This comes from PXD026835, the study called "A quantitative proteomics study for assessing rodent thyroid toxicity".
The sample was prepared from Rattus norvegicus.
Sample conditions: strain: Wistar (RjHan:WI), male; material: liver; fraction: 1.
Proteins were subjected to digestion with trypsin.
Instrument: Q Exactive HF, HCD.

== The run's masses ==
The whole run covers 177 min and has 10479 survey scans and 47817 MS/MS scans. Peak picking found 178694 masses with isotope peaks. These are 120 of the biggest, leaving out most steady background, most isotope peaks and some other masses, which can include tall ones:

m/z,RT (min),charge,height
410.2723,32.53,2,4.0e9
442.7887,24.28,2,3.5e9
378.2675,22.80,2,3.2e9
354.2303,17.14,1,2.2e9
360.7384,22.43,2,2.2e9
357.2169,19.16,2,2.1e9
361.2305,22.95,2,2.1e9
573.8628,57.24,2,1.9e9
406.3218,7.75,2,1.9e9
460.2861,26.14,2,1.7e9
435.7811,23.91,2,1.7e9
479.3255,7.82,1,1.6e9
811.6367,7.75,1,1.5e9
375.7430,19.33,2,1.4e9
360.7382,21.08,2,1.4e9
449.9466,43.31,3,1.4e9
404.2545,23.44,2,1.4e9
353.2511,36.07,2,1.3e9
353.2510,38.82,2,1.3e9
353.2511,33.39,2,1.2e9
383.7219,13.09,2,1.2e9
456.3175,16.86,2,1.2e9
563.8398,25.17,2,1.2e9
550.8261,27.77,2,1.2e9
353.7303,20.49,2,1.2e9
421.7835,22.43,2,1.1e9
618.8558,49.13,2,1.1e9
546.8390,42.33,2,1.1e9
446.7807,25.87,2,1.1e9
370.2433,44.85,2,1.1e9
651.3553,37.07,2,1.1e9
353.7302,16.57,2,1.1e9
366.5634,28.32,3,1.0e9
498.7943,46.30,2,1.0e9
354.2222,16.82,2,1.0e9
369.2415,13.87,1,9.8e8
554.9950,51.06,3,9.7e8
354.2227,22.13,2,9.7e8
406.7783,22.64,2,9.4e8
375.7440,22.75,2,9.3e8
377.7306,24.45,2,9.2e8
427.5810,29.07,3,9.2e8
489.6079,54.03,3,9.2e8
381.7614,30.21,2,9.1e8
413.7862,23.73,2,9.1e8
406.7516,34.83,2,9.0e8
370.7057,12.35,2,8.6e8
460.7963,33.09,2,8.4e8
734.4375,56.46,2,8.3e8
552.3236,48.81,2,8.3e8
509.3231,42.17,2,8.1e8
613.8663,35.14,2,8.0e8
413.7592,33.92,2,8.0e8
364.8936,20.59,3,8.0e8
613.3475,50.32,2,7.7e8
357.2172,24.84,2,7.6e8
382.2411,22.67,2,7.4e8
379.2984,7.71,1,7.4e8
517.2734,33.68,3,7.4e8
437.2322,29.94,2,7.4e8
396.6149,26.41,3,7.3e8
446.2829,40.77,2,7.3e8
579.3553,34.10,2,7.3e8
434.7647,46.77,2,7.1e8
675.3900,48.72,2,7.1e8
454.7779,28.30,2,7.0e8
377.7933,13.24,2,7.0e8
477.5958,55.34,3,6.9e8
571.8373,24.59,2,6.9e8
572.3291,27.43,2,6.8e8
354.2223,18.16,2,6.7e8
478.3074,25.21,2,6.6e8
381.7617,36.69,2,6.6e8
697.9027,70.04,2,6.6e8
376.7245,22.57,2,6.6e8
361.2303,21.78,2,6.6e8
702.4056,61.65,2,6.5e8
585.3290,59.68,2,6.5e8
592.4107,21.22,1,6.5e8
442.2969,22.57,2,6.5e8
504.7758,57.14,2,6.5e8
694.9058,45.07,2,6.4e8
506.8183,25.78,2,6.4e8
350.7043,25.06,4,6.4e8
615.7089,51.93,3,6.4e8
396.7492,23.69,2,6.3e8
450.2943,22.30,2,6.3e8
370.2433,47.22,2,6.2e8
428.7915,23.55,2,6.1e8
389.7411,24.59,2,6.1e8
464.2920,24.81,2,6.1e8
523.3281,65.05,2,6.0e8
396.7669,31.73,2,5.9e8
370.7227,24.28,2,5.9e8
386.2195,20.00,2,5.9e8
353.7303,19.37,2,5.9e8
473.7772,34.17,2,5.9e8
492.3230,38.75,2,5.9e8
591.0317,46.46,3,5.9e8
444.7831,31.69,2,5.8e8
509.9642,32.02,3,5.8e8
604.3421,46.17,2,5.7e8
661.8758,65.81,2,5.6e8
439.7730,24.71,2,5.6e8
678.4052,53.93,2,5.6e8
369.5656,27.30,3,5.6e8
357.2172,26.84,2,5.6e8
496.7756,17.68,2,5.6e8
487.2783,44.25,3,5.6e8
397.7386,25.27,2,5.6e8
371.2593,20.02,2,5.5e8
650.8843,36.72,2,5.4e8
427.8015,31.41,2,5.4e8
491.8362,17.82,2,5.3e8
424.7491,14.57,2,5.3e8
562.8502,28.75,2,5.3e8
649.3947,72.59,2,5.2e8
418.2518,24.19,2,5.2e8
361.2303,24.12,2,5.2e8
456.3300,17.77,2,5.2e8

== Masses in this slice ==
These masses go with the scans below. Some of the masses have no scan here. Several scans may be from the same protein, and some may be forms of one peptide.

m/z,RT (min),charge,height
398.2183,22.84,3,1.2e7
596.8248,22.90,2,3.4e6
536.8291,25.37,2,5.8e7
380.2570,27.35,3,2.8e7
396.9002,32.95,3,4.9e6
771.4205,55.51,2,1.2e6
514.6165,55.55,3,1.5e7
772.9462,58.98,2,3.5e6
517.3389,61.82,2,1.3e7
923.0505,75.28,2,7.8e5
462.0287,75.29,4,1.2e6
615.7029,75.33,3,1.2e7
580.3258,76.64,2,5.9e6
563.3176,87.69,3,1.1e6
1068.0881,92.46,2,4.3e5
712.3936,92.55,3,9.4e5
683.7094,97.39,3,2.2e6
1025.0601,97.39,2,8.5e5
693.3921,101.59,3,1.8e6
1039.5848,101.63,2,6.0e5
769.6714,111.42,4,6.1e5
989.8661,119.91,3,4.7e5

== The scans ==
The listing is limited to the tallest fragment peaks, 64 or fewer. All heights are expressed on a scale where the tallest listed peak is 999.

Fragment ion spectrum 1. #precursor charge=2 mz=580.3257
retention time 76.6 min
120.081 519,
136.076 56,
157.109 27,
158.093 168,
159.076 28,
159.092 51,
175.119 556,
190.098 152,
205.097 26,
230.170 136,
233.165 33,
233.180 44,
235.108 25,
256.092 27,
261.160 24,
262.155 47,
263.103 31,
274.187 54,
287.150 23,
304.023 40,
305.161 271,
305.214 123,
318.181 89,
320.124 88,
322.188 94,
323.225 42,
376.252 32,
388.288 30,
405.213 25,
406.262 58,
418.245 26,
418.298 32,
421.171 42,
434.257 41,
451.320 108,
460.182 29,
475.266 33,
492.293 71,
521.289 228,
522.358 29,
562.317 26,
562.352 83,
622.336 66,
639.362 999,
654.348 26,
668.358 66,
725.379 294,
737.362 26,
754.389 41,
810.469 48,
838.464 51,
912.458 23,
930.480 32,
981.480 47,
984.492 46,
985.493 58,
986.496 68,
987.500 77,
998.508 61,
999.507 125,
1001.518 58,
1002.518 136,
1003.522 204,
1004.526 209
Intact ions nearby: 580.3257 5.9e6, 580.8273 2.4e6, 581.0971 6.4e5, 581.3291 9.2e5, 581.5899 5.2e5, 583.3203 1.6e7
Likeliest peptide: [+304.2071]-TDFGIFR
Confidence in the match: 0.99
From: Methylcrotonoyl-CoA carboxylase beta chain, mitochondrial (Mccc2, Q5XIT9)
Peaks accounted for:
- 175.119: y1
- 322.188: y2
- 492.293: y4
- 639.362: y5
- 754.389: y6
- 406.262: b1
- 521.289: b2
- 668.358: b3
- 725.379: b4
- 838.464: b5
- 157.109: y1-H2O
- 158.093: y1-NH3
- 305.161: y2-NH3
- 418.245: y3-NH3
- 475.266: y4-NH3
- 622.336: y5-NH3
- 737.362: y6-NH3
- 810.469: a5
- 205.097: int FG
- 233.165: int IF-CO
- 235.108: int DF-CO
- 261.160: int IF
- 263.103: int DF
- 318.181: int FGI
- 320.124: int DFG
- 120.081: imm(F)
- 305.214: intact tag

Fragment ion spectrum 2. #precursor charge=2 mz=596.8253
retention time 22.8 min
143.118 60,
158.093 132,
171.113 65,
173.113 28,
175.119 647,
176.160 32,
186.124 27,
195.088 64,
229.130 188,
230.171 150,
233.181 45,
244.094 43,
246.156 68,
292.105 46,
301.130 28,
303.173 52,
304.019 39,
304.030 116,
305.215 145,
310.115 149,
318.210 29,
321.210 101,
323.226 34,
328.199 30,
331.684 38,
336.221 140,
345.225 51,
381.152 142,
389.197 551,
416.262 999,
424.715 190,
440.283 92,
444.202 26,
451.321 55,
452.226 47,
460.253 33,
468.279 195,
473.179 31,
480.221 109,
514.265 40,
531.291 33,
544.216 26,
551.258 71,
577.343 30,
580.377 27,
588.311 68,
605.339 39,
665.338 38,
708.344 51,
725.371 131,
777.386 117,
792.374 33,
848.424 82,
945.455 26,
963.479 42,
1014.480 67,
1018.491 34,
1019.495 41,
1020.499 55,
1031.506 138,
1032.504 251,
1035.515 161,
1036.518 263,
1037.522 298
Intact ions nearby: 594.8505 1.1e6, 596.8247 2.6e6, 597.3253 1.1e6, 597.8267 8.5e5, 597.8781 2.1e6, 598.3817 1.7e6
Likeliest peptide: [+304.2071]-YHGDAVAR
Confidence in the match: 0.99
From: Methylcrotonoyl-CoA carboxylase beta chain, mitochondrial (Mccc2, Q5XIT9)
Peaks accounted for:
- 175.119: y1
- 246.156: y2
- 345.225: y3
- 416.262: y4
- 531.291: y5
- 588.311: y6
- 725.371: y7
- 468.279: b1
- 605.339: b2
- 777.386: b4
- 389.197: b4 2+
- 848.424: b5
- 424.715: b5 2+
- 158.093: y1-NH3
- 229.130: y2-NH3
- 328.199: y3-NH3
- 514.265: y5-NH3
- 708.344: y7-NH3
- 440.283: a1
- 577.343: a2
- 143.118: int AV-CO
- 171.113: int AV
- 195.088: int HG
- 244.094: int GDA
- 310.115: int HGD
- 381.152: int HGDA
- 305.215: intact tag

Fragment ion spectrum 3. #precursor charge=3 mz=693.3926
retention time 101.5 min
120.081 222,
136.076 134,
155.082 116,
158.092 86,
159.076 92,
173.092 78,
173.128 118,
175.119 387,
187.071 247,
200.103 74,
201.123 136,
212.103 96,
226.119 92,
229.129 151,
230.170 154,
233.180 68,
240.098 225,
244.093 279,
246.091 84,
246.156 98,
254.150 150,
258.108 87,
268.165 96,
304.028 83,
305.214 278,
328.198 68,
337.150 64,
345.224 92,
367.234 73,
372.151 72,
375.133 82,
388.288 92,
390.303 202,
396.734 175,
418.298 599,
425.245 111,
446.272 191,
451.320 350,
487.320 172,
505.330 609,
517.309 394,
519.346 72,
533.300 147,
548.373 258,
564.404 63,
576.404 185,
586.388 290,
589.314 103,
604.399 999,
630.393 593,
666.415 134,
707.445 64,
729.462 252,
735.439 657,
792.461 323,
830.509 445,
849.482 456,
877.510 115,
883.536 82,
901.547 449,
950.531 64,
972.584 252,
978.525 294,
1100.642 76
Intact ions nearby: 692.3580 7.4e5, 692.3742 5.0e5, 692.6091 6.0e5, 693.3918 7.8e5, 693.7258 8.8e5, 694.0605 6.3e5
Likeliest peptide: [+304.2071]-ISVMGGEQAATVLATVAR
Confidence in the match: 0.99
From: Methylcrotonoyl-CoA carboxylase beta chain, mitochondrial (Mccc2, Q5XIT9)
Peaks accounted for:
- 175.119: y1
- 246.156: y2
- 345.224: y3
- 446.272: y4
- 517.309: y5
- 630.393: y6
- 729.462: y7
- 830.509: y8
- 901.547: y9
- 972.584: y10
- 1100.642: y11
- 418.298: b1
- 505.330: b2
- 604.399: b3
- 735.439: b4
- 792.461: b5
- 849.482: b6
- 978.525: b7
- 158.092: y1-NH3
- 229.129: y2-NH3
- 328.198: y3-NH3
- 883.536: y9-H2O
- 487.320: b2-H2O
- 586.388: b3-H2O
- 390.303: a1
- 576.404: a3
- 707.445: a4
- 950.531: a7
- 155.082: int AT-H2O
- 159.076: int GE-CO
- 173.092: int AT
- 173.128: int TV-CO
- 187.071: int GE
- 200.103: int QA
- 201.123: int TV
- 240.098: int EQ-H2O
- 244.093: int GGE
- 246.091: int MGG
- 258.108: int EQ
- 372.151: int GGEQ
- 375.133: int MGGE
- 305.214: intact tag

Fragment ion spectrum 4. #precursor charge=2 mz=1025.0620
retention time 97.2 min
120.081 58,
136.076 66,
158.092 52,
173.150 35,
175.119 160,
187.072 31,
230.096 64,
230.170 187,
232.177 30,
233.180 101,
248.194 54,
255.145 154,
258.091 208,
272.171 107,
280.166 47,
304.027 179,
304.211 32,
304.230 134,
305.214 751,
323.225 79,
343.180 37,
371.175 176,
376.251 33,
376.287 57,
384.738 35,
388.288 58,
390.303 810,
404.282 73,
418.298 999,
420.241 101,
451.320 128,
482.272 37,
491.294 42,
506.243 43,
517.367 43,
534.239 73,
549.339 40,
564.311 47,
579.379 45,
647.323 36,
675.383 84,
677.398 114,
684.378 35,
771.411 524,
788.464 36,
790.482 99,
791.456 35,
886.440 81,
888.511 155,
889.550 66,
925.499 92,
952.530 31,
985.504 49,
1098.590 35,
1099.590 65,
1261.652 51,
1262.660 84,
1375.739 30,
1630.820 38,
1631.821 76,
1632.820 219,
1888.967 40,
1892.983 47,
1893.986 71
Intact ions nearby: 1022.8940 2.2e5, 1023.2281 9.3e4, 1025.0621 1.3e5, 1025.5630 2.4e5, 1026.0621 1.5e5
Likeliest peptide: [+304.2071]-LPC[+57.0215]IYLVDSGGANLPR
Confidence in the match: 0.99
From: Methylcrotonoyl-CoA carboxylase beta chain, mitochondrial (Mccc2, Q5XIT9)
Peaks accounted for:
- 175.119: y1
- 272.171: y2
- 684.378: y7
- 771.411: y8
- 886.440: y9
- 985.504: y10
- 1098.590: y11
- 1261.652: y12
- 1631.821: y15
- 418.298: b1
- 675.383: b3
- 788.464: b4
- 158.092: y1-NH3
- 255.145: y2-NH3
- 482.272: y4-NH3
- 390.303: a1
- 230.096: int PC[+57.0215]-CO
- 258.091: int PC[+57.0215]
- 371.175: int PC[+57.0215]I
- 534.239: int PC[+57.0215]IY
- 647.323: int PC[+57.0215]IYL
- 136.076: imm(Y)
- 305.214: intact tag

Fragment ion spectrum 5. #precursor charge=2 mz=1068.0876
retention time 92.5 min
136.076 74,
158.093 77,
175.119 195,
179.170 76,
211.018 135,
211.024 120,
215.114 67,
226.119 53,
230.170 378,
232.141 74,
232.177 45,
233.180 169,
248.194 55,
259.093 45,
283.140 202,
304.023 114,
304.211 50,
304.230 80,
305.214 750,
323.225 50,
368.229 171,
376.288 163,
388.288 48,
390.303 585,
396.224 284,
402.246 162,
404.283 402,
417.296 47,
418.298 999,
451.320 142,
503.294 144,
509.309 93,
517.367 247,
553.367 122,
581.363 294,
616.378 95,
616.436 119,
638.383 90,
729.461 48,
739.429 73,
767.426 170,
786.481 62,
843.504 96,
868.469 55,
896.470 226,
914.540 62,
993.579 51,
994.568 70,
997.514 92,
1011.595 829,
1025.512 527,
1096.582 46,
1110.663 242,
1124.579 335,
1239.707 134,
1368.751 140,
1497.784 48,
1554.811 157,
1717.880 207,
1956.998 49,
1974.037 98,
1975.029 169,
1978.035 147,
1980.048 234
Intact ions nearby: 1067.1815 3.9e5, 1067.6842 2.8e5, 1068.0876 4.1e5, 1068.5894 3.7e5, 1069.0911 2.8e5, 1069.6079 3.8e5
Likeliest peptide: [+304.2071]-LYGEEEVPAGGIITGIGR
Confidence in the match: 0.99
From: Methylcrotonoyl-CoA carboxylase beta chain, mitochondrial (Mccc2, Q5XIT9)
Peaks accounted for:
- 175.119: y1
- 232.141: y2
- 402.246: y4
- 503.294: y5
- 616.378: y6
- 729.461: y7
- 786.481: y8
- 843.504: y9
- 914.540: y10
- 1011.595: y11
- 1110.663: y12
- 1239.707: y13
- 1368.751: y14
- 1497.784: y15
- 1554.811: y16
- 1717.880: y17
- 418.298: b1
- 581.363: b2
- 638.383: b3
- 767.426: b4
- 896.470: b5
- 1025.512: b6
- 1124.579: b7
- 158.093: y1-NH3
- 215.114: y2-NH3
- 993.579: y11-H2O
- 994.568: y11-NH3
- 390.303: a1
- 553.367: a2
- 739.429: a4
- 868.469: a5
- 997.514: a6
- 1096.582: a7
- 226.119: int PAG
- 259.093: int EE
- 283.140: int PAGG
- 396.224: int PAGGI
- 509.309: int PAGGII
- 136.076: imm(Y)
- 305.214: intact tag

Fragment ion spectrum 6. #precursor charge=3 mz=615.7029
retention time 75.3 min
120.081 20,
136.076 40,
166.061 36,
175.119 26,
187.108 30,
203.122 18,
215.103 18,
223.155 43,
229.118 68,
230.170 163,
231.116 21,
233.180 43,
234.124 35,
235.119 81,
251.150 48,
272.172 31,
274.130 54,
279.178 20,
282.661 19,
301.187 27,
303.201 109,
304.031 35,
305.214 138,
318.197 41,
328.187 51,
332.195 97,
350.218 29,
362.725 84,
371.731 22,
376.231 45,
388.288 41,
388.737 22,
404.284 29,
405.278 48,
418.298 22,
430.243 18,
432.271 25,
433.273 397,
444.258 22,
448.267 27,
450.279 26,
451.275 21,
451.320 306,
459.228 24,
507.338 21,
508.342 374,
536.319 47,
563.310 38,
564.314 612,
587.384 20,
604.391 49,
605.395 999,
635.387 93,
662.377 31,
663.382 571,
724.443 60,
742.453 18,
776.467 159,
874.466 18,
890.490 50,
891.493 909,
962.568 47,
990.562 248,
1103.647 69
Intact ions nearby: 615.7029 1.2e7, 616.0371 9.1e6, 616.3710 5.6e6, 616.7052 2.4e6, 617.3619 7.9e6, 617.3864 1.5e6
Likeliest peptide: [+304.2071]-QMVIDVLHPGK[+304.2071]
Confidence in the match: 0.99
From: Small ribosomal subunit protein eS24 (Rps24, P62850)
Peaks accounted for:
- 451.320: y1
- 508.342: y2
- 605.395: y3
- 303.201: y3 2+
- 742.453: y4
- 371.731: y4 2+
- 433.273: b1
- 564.314: b2
- 663.382: b3
- 776.467: b4
- 891.493: b5
- 990.562: b6
- 1103.647: b7
- 587.384: y3-H2O
- 724.443: y4-H2O
- 874.466: b5-NH3
- 405.278: a1
- 536.319: a2
- 635.387: a3
- 962.568: a6
- 187.108: int DV-CO
- 203.122: int MV-CO
- 215.103: int DV
- 223.155: int LH-CO
- 229.118: int ID
- 231.116: int MV
- 235.119: int HP
- 251.150: int LH
- 328.187: int VID
- 350.218: int VLH
- 459.228: int MVID
- 305.214: intact tag

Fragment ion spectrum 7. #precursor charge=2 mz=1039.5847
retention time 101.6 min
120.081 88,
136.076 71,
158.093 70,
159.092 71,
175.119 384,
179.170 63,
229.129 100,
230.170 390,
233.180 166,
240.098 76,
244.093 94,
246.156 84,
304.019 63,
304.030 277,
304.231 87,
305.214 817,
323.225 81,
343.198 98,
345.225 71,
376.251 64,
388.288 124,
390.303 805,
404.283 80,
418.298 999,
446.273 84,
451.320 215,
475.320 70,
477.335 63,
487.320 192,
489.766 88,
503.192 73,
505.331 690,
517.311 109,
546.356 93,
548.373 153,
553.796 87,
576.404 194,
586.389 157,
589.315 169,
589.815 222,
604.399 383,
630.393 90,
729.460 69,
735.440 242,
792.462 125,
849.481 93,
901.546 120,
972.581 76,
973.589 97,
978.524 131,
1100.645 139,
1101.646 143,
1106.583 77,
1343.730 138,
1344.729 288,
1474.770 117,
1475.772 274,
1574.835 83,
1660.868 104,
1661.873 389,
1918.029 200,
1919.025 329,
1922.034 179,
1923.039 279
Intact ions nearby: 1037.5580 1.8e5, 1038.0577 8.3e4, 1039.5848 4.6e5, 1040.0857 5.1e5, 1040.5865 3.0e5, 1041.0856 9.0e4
Same neutral mass as scan 3, at another charge and at about the same time. Recurring here: that scan's y3, y4, y5, y6, y7, y9, y10 and y11.
Likeliest peptide: [+304.2071]-ISVMGGEQAATVLATVAR
Confidence in the match: 0.99
From: Methylcrotonoyl-CoA carboxylase beta chain, mitochondrial (Mccc2, Q5XIT9)
Peaks accounted for:
- 175.119: y1
- 246.156: y2
- 345.225: y3
- 446.273: y4
- 517.311: y5
- 630.393: y6
- 729.460: y7
- 901.546: y9
- 972.581: y10
- 1100.645: y11
- 1343.730: y14
- 1474.770: y15
- 1660.868: y17
- 418.298: b1
- 505.331: b2
- 604.399: b3
- 735.440: b4
- 792.462: b5
- 849.481: b6
- 978.524: b7
- 1106.583: b8
- 158.093: y1-NH3
- 229.129: y2-NH3
- 487.320: b2-H2O
- 586.389: b3-H2O
- 390.303: a1
- 477.335: a2
- 576.404: a3
- 244.093: int GGE
- 343.198: int AATV
- 305.214: intact tag
- 1101.646: y11 M+1

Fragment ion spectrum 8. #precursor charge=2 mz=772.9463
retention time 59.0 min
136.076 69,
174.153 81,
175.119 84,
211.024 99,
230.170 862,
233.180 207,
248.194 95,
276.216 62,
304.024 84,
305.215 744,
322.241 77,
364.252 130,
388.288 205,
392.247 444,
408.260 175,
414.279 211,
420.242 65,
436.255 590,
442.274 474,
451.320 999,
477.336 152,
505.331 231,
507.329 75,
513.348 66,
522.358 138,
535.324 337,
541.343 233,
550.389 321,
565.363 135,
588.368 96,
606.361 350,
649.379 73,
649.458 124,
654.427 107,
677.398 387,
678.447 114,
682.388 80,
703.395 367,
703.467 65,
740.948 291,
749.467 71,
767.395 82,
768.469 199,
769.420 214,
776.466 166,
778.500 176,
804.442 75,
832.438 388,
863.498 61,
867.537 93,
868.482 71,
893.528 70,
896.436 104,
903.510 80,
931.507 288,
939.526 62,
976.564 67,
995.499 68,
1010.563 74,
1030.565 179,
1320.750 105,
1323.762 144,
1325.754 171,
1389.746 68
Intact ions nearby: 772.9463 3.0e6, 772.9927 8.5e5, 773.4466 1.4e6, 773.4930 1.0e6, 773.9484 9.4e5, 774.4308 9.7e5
Likeliest peptide: [+304.2071]-MVAAVSC[+57.0215]AK[+304.2071]
Confidence in the match: 0.99
From: Methylcrotonoyl-CoA carboxylase beta chain, mitochondrial (Mccc2, Q5XIT9)
Peaks accounted for:
- 451.320: y1
- 522.358: y2
- 682.388: y3
- 769.420: y4
- 868.482: y5
- 939.526: y6
- 1010.563: y7
- 436.255: b1
- 535.324: b2
- 606.361: b3
- 677.398: b4
- 776.466: b5
- 863.498: b6
- 505.331: y2-NH3
- 408.260: a1
- 507.329: a2
- 305.215: intact tag

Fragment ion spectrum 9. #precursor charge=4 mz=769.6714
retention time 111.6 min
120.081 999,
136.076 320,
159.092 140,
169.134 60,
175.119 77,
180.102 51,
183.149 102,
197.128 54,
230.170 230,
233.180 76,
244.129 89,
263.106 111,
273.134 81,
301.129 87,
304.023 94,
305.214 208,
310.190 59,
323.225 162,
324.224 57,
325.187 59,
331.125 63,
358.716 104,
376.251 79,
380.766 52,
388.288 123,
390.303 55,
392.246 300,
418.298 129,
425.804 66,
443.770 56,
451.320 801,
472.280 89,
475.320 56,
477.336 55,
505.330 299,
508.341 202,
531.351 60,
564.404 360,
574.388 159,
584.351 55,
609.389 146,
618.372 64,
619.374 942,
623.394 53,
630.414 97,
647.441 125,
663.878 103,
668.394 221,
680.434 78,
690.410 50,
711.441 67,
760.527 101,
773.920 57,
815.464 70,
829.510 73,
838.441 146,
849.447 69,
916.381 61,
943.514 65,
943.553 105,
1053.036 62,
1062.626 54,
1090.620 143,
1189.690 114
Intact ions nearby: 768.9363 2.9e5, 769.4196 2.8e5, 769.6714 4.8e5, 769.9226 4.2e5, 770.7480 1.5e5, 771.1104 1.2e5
Likeliest peptide: [+304.2071]-SINPLGGFVHYGEVTNDFIM[+15.9949]LK[+304.2071]
Confidence in the match: 0.99
From: Large ribosomal subunit protein uL3 (Rpl3, P21531)
Peaks accounted for:
- 451.320: y1
- 564.404: y2
- 711.441: y3
- 392.246: b1
- 505.330: b2
- 619.374: b3
- 829.510: b5
- 943.553: b7
- 1090.620: b8
- 1189.690: b9
- 663.878: b10 2+
- 773.920: b12 2+
- 838.441: b13 2+
- 1053.036: b17 2+
- 647.441: y3-CH4SO
- 760.527: y4-CH4SO
- 477.336: a2
- 1062.626: a8
- 273.134: int HY-CO
- 301.129: int HY
- 325.187: int INP
- 331.125: int TND
- 120.081: imm(F)
- 136.076: imm(Y)
- 305.214: intact tag

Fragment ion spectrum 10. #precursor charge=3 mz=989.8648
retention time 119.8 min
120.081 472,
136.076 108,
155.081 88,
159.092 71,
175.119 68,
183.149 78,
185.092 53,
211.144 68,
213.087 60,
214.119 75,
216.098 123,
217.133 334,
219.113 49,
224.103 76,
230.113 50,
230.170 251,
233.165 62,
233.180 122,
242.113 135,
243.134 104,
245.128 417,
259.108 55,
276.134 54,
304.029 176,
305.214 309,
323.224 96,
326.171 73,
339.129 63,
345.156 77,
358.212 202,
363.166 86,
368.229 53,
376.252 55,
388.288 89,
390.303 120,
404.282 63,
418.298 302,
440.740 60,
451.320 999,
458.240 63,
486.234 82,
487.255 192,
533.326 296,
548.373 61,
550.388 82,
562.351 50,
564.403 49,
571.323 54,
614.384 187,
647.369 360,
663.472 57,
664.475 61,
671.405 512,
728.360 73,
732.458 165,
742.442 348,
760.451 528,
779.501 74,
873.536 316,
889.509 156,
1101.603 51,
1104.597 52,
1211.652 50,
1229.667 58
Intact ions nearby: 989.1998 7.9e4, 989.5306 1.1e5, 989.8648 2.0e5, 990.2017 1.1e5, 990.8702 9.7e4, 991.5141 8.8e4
Likeliest peptide: [+304.2071]-IDNLIDPGSPFLEFSQFAGYK[+304.2071] via the M+1 peak
Confidence in the match: 0.99
From: Methylcrotonoyl-CoA carboxylase beta chain, mitochondrial (Mccc2, Q5XIT9)
Peaks accounted for:
- 451.320: y1
- 614.384: y2
- 671.405: y3
- 742.442: y4
- 889.509: y5
- 1104.597: y7
- 418.298: b1
- 533.326: b2
- 647.369: b3
- 760.451: b4
- 873.536: b5
- 1229.667: b9
- 1211.652: b9-H2O
- 390.303: a1
- 732.458: a4
- 155.081: int PG
- 185.092: int SP
- 213.087: int DP
- 216.098: int SQ
- 217.133: int PF-CO
- 219.113: int FA
- 224.103: int PGS-H2O
- 242.113: int PGS
- 243.134: int LE
- 245.128: int PF
- 276.134: int QF
- 326.171: int IDP
- 345.156: int FSQ-H2O
- 358.212: int PFL
- 363.166: int FSQ
- 486.234: int PGSPF
- 487.255: int PFLE
- 120.081: imm(F)
- 136.076: imm(Y)
- 305.214: intact tag

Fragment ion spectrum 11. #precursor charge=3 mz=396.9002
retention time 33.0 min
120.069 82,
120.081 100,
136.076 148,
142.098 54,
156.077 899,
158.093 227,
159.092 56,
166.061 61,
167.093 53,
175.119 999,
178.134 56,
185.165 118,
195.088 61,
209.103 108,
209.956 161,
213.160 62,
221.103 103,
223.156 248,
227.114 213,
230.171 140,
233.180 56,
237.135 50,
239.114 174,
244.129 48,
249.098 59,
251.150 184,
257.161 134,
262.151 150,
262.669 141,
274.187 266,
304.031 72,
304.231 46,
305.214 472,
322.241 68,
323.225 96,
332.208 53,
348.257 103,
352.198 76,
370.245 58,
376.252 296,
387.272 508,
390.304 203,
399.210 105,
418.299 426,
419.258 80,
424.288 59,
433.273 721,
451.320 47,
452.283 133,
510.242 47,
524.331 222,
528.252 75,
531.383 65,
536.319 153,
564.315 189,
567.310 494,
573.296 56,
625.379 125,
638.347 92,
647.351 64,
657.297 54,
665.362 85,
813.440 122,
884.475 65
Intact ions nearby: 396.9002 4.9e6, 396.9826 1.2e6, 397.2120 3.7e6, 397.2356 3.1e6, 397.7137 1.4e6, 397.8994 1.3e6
Likeliest peptide: [+304.2071]-AGMTHIVR
Confidence in the match: 0.99
From: Large ribosomal subunit protein uL3 (Rpl3, P21531)
Peaks accounted for:
- 175.119: y1
- 274.187: y2
- 387.272: y3
- 524.331: y4
- 262.669: y4 2+
- 625.379: y5
- 813.440: y7
- 376.252: b1
- 433.273: b2
- 564.315: b3
- 665.362: b4
- 158.093: y1-NH3
- 257.161: y2-NH3
- 370.245: y3-NH3
- 647.351: b4-H2O
- 348.257: a1
- 536.319: a3
- 185.165: int IV-CO
- 213.160: int IV
- 221.103: int TH-H2O
- 223.156: int HI-CO
- 239.114: int TH
- 251.150: int HI
- 352.198: int THI
- 305.214: intact tag

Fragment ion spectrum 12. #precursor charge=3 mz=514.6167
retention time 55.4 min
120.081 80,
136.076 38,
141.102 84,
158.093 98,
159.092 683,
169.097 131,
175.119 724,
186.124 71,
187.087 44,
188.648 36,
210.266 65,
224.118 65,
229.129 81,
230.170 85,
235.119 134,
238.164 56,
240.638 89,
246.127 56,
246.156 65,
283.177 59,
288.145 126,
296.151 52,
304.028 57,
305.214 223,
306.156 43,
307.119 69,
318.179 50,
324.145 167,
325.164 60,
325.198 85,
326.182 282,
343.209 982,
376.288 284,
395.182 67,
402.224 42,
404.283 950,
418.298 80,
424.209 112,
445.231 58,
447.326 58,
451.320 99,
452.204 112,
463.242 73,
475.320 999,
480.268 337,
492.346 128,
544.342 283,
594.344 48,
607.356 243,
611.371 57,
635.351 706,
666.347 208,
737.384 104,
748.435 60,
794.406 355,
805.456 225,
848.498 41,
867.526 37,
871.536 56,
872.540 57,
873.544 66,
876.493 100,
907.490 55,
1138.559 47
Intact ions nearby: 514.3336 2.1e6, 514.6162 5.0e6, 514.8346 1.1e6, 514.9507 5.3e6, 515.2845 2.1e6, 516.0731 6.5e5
Likeliest peptide: [+304.2071]-VAC[+57.0215]IGAWHPAR
Confidence in the match: 0.99
From: Large ribosomal subunit protein uL3 (Rpl3, P21531)
Peaks accounted for:
- 175.119: y1
- 246.156: y2
- 343.209: y3
- 480.268: y4
- 240.638: y4 2+
- 666.347: y5
- 737.384: y6
- 794.406: y7
- 907.490: y8
- 1138.559: y10
- 404.283: b1
- 475.320: b2
- 635.351: b3
- 748.435: b4
- 805.456: b5
- 876.493: b6
- 158.093: y1-NH3
- 229.129: y2-NH3
- 325.198: y3-H2O
- 326.182: y3-NH3
- 463.242: y4-NH3
- 325.164: y5-NH3 2+
- 376.288: a1
- 447.326: a2
- 607.356: a3
- 848.498: a6
- 141.102: int PA-CO
- 169.097: int PA
- 235.119: int HP
- 296.151: int WH-CO
- 306.156: int HPA
- 324.145: int WH
- 395.182: int AWH
- 452.204: int GAWH
- 159.092: imm(W)
- 305.214: intact tag

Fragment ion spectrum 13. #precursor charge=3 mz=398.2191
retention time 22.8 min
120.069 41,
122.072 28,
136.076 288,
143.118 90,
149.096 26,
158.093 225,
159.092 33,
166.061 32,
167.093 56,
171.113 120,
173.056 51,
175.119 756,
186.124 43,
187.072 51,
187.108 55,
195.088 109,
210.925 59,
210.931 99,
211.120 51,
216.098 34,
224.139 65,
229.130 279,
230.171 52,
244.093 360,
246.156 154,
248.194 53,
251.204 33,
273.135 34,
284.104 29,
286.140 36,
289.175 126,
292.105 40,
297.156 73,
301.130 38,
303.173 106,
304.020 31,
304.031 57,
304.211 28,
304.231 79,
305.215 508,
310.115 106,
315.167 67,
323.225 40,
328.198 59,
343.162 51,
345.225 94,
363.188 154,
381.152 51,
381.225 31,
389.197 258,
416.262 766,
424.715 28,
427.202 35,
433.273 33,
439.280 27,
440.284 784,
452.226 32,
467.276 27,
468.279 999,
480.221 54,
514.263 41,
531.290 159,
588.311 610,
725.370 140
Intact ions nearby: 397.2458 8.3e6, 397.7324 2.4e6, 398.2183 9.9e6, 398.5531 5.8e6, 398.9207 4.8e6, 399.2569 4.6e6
Same neutral mass as scan 2, in a different charge state and at about the same time. Recurring here: scan 2's b5 2+, y1, y2, y3, y4, y5, y6 and y7.
Likeliest peptide: [+304.2071]-YHGDAVAR
Confidence in the match: 0.99
From: Methylcrotonoyl-CoA carboxylase beta chain, mitochondrial (Mccc2, Q5XIT9)
Peaks accounted for:
- 175.119: y1
- 246.156: y2
- 345.225: y3
- 416.262: y4
- 531.290: y5
- 588.311: y6
- 725.370: y7
- 363.188: y7 2+
- 468.279: b1
- 303.173: b2 2+
- 389.197: b4 2+
- 424.715: b5 2+
- 158.093: y1-NH3
- 229.130: y2-NH3
- 328.198: y3-NH3
- 514.263: y5-NH3
- 440.284: a1
- 143.118: int AV-CO
- 167.093: int HG-CO
- 171.113: int AV
- 173.056: int GD
- 187.072: int DA
- 195.088: int HG
- 244.093: int GDA
- 286.140: int DAV
- 310.115: int HGD
- 343.162: int GDAV
- 381.152: int HGDA
- 136.076: imm(Y)
- 305.215: intact tag

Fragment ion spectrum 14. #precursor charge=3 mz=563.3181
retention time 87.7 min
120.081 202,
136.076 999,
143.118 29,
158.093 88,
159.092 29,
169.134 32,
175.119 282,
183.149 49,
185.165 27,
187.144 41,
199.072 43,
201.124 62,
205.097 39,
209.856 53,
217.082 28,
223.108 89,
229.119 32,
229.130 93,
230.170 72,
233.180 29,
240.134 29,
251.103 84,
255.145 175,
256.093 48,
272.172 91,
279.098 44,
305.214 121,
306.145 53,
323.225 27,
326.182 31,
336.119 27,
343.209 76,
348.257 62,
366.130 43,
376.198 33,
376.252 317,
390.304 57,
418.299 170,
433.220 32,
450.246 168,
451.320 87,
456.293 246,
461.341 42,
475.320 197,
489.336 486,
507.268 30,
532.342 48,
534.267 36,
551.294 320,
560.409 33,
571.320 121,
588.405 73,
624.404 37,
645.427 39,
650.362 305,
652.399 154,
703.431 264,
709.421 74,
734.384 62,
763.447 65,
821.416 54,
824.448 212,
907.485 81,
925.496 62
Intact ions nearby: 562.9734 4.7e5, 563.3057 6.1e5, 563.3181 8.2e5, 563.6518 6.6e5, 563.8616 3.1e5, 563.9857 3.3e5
Likeliest peptide: [+304.2071]-ALYGDTLVTGFAR
Confidence in the match: 0.99
From: Methylcrotonoyl-CoA carboxylase beta chain, mitochondrial (Mccc2, Q5XIT9)
Peaks accounted for:
- 175.119: y1
- 450.246: y4
- 551.294: y5
- 650.362: y6
- 763.447: y7
- 376.252: b1
- 489.336: b2
- 652.399: b3
- 709.421: b4
- 824.448: b5
- 925.496: b6
- 158.093: y1-NH3
- 229.130: y2-NH3
- 376.198: y3-NH3
- 433.220: y4-NH3
- 534.267: y5-NH3
- 907.485: b6-H2O
- 348.257: a1
- 461.341: a2
- 624.404: a3
- 199.072: int DT-H2O
- 201.124: int VT
- 205.097: int GF
- 217.082: int DT
- 306.145: int TGF
- 336.119: int YGD
- 120.081: imm(F)
- 136.076: imm(Y)
- 305.214: intact tag
Probable second peptide in the scan: [+304.2071]-LGLDYSYDLAPR, 3+, precursor 562.97. Ions: y2 272.172, y3 343.209, y4 456.293, b2 475.320, y5 571.320, b3 588.405, b4 703.431, y6 734.384, y7 821.416

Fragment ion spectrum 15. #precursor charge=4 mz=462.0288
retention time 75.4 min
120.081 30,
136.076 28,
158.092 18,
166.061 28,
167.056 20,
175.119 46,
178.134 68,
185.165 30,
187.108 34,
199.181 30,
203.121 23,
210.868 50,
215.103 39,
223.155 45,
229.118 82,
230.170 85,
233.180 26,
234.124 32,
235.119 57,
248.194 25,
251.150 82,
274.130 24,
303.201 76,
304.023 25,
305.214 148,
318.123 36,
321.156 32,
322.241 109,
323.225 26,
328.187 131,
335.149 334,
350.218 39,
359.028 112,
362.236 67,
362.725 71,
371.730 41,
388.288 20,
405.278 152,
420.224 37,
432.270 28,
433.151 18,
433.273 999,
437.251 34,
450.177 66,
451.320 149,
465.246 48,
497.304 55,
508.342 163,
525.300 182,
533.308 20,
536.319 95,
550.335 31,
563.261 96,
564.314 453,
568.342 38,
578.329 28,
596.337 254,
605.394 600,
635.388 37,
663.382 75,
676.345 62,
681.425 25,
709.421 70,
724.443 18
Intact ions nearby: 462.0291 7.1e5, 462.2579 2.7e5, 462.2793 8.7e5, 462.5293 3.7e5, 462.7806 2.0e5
Same neutral mass as scan 6, in a different charge state and at about the same time. Shared peaks include that scan's b1, b2, b3, y1, y2, y3, y3 2+ and y4 2+.
Likeliest peptide: [+304.2071]-QMVIDVLHPGK[+304.2071]
Confidence in the match: 0.99
From: Small ribosomal subunit protein eS24 (Rps24, P62850)
Peaks accounted for:
- 451.320: y1
- 508.342: y2
- 605.394: y3
- 303.201: y3 2+
- 371.730: y4 2+
- 433.273: b1
- 564.314: b2
- 663.382: b3
- 724.443: y4-H2O
- 405.278: a1
- 536.319: a2
- 635.388: a3
- 187.108: int DV-CO
- 215.103: int DV
- 223.155: int LH-CO
- 229.118: int ID
- 235.119: int HP
- 251.150: int LH
- 328.187: int VID
- 350.218: int VLH
- 465.246: int DVLH
- 305.214: intact tag

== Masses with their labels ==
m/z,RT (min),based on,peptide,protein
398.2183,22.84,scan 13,[+304.2071]-YHGDAVAR,Mccc2
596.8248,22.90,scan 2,[+304.2071]-YHGDAVAR,Mccc2
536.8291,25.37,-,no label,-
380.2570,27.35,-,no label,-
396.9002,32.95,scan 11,[+304.2071]-AGMTHIVR,Rpl3
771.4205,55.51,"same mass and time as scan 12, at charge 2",[+304.2071]-VAC[+57.0215]IGAWHPAR,Rpl3
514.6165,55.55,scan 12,[+304.2071]-VAC[+57.0215]IGAWHPAR,Rpl3
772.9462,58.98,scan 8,[+304.2071]-MVAAVSC[+57.0215]AK[+304.2071],Mccc2
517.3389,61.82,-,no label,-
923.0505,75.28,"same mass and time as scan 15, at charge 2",[+304.2071]-QMVIDVLHPGK[+304.2071],Rps24
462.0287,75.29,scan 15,[+304.2071]-QMVIDVLHPGK[+304.2071],Rps24
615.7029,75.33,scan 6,[+304.2071]-QMVIDVLHPGK[+304.2071],Rps24
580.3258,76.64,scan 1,[+304.2071]-TDFGIFR,Mccc2
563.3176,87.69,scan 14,[+304.2071]-ALYGDTLVTGFAR,Mccc2
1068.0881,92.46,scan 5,[+304.2071]-LYGEEEVPAGGIITGIGR,Mccc2
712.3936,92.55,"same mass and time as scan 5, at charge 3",[+304.2071]-LYGEEEVPAGGIITGIGR,Mccc2
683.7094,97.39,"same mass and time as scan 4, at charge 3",[+304.2071]-LPC[+57.0215]IYLVDSGGANLPR,Mccc2
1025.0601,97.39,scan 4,[+304.2071]-LPC[+57.0215]IYLVDSGGANLPR,Mccc2
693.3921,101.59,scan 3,[+304.2071]-ISVMGGEQAATVLATVAR,Mccc2
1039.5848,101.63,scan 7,[+304.2071]-ISVMGGEQAATVLATVAR,Mccc2
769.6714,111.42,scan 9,[+304.2071]-SINPLGGFVHYGEVTNDFIM[+15.9949]LK[+304.2071],Rpl3
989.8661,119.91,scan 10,[+304.2071]-IDNLIDPGSPFLEFSQFAGYK[+304.2071] via the M+1 peak,Mccc2

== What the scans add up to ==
- Scans 1, 2, 3, 4, 5, 7, 8, 10, 13 and 14: 8 peptides of Methylcrotonoyl-CoA carboxylase beta chain, mitochondrial (Mccc2, Q5XIT9). These scans cover residues 23-30, 87-125, 165-180, 349-361, 425-433, 470-487 and 556-562 of its 563 residues.
- Scans 9, 11 and 12: 3 peptides of Large ribosomal subunit protein uL3 (Rpl3, P21531). These scans cover residues 51-58, 251-261 and 313-334 of its 403 residues.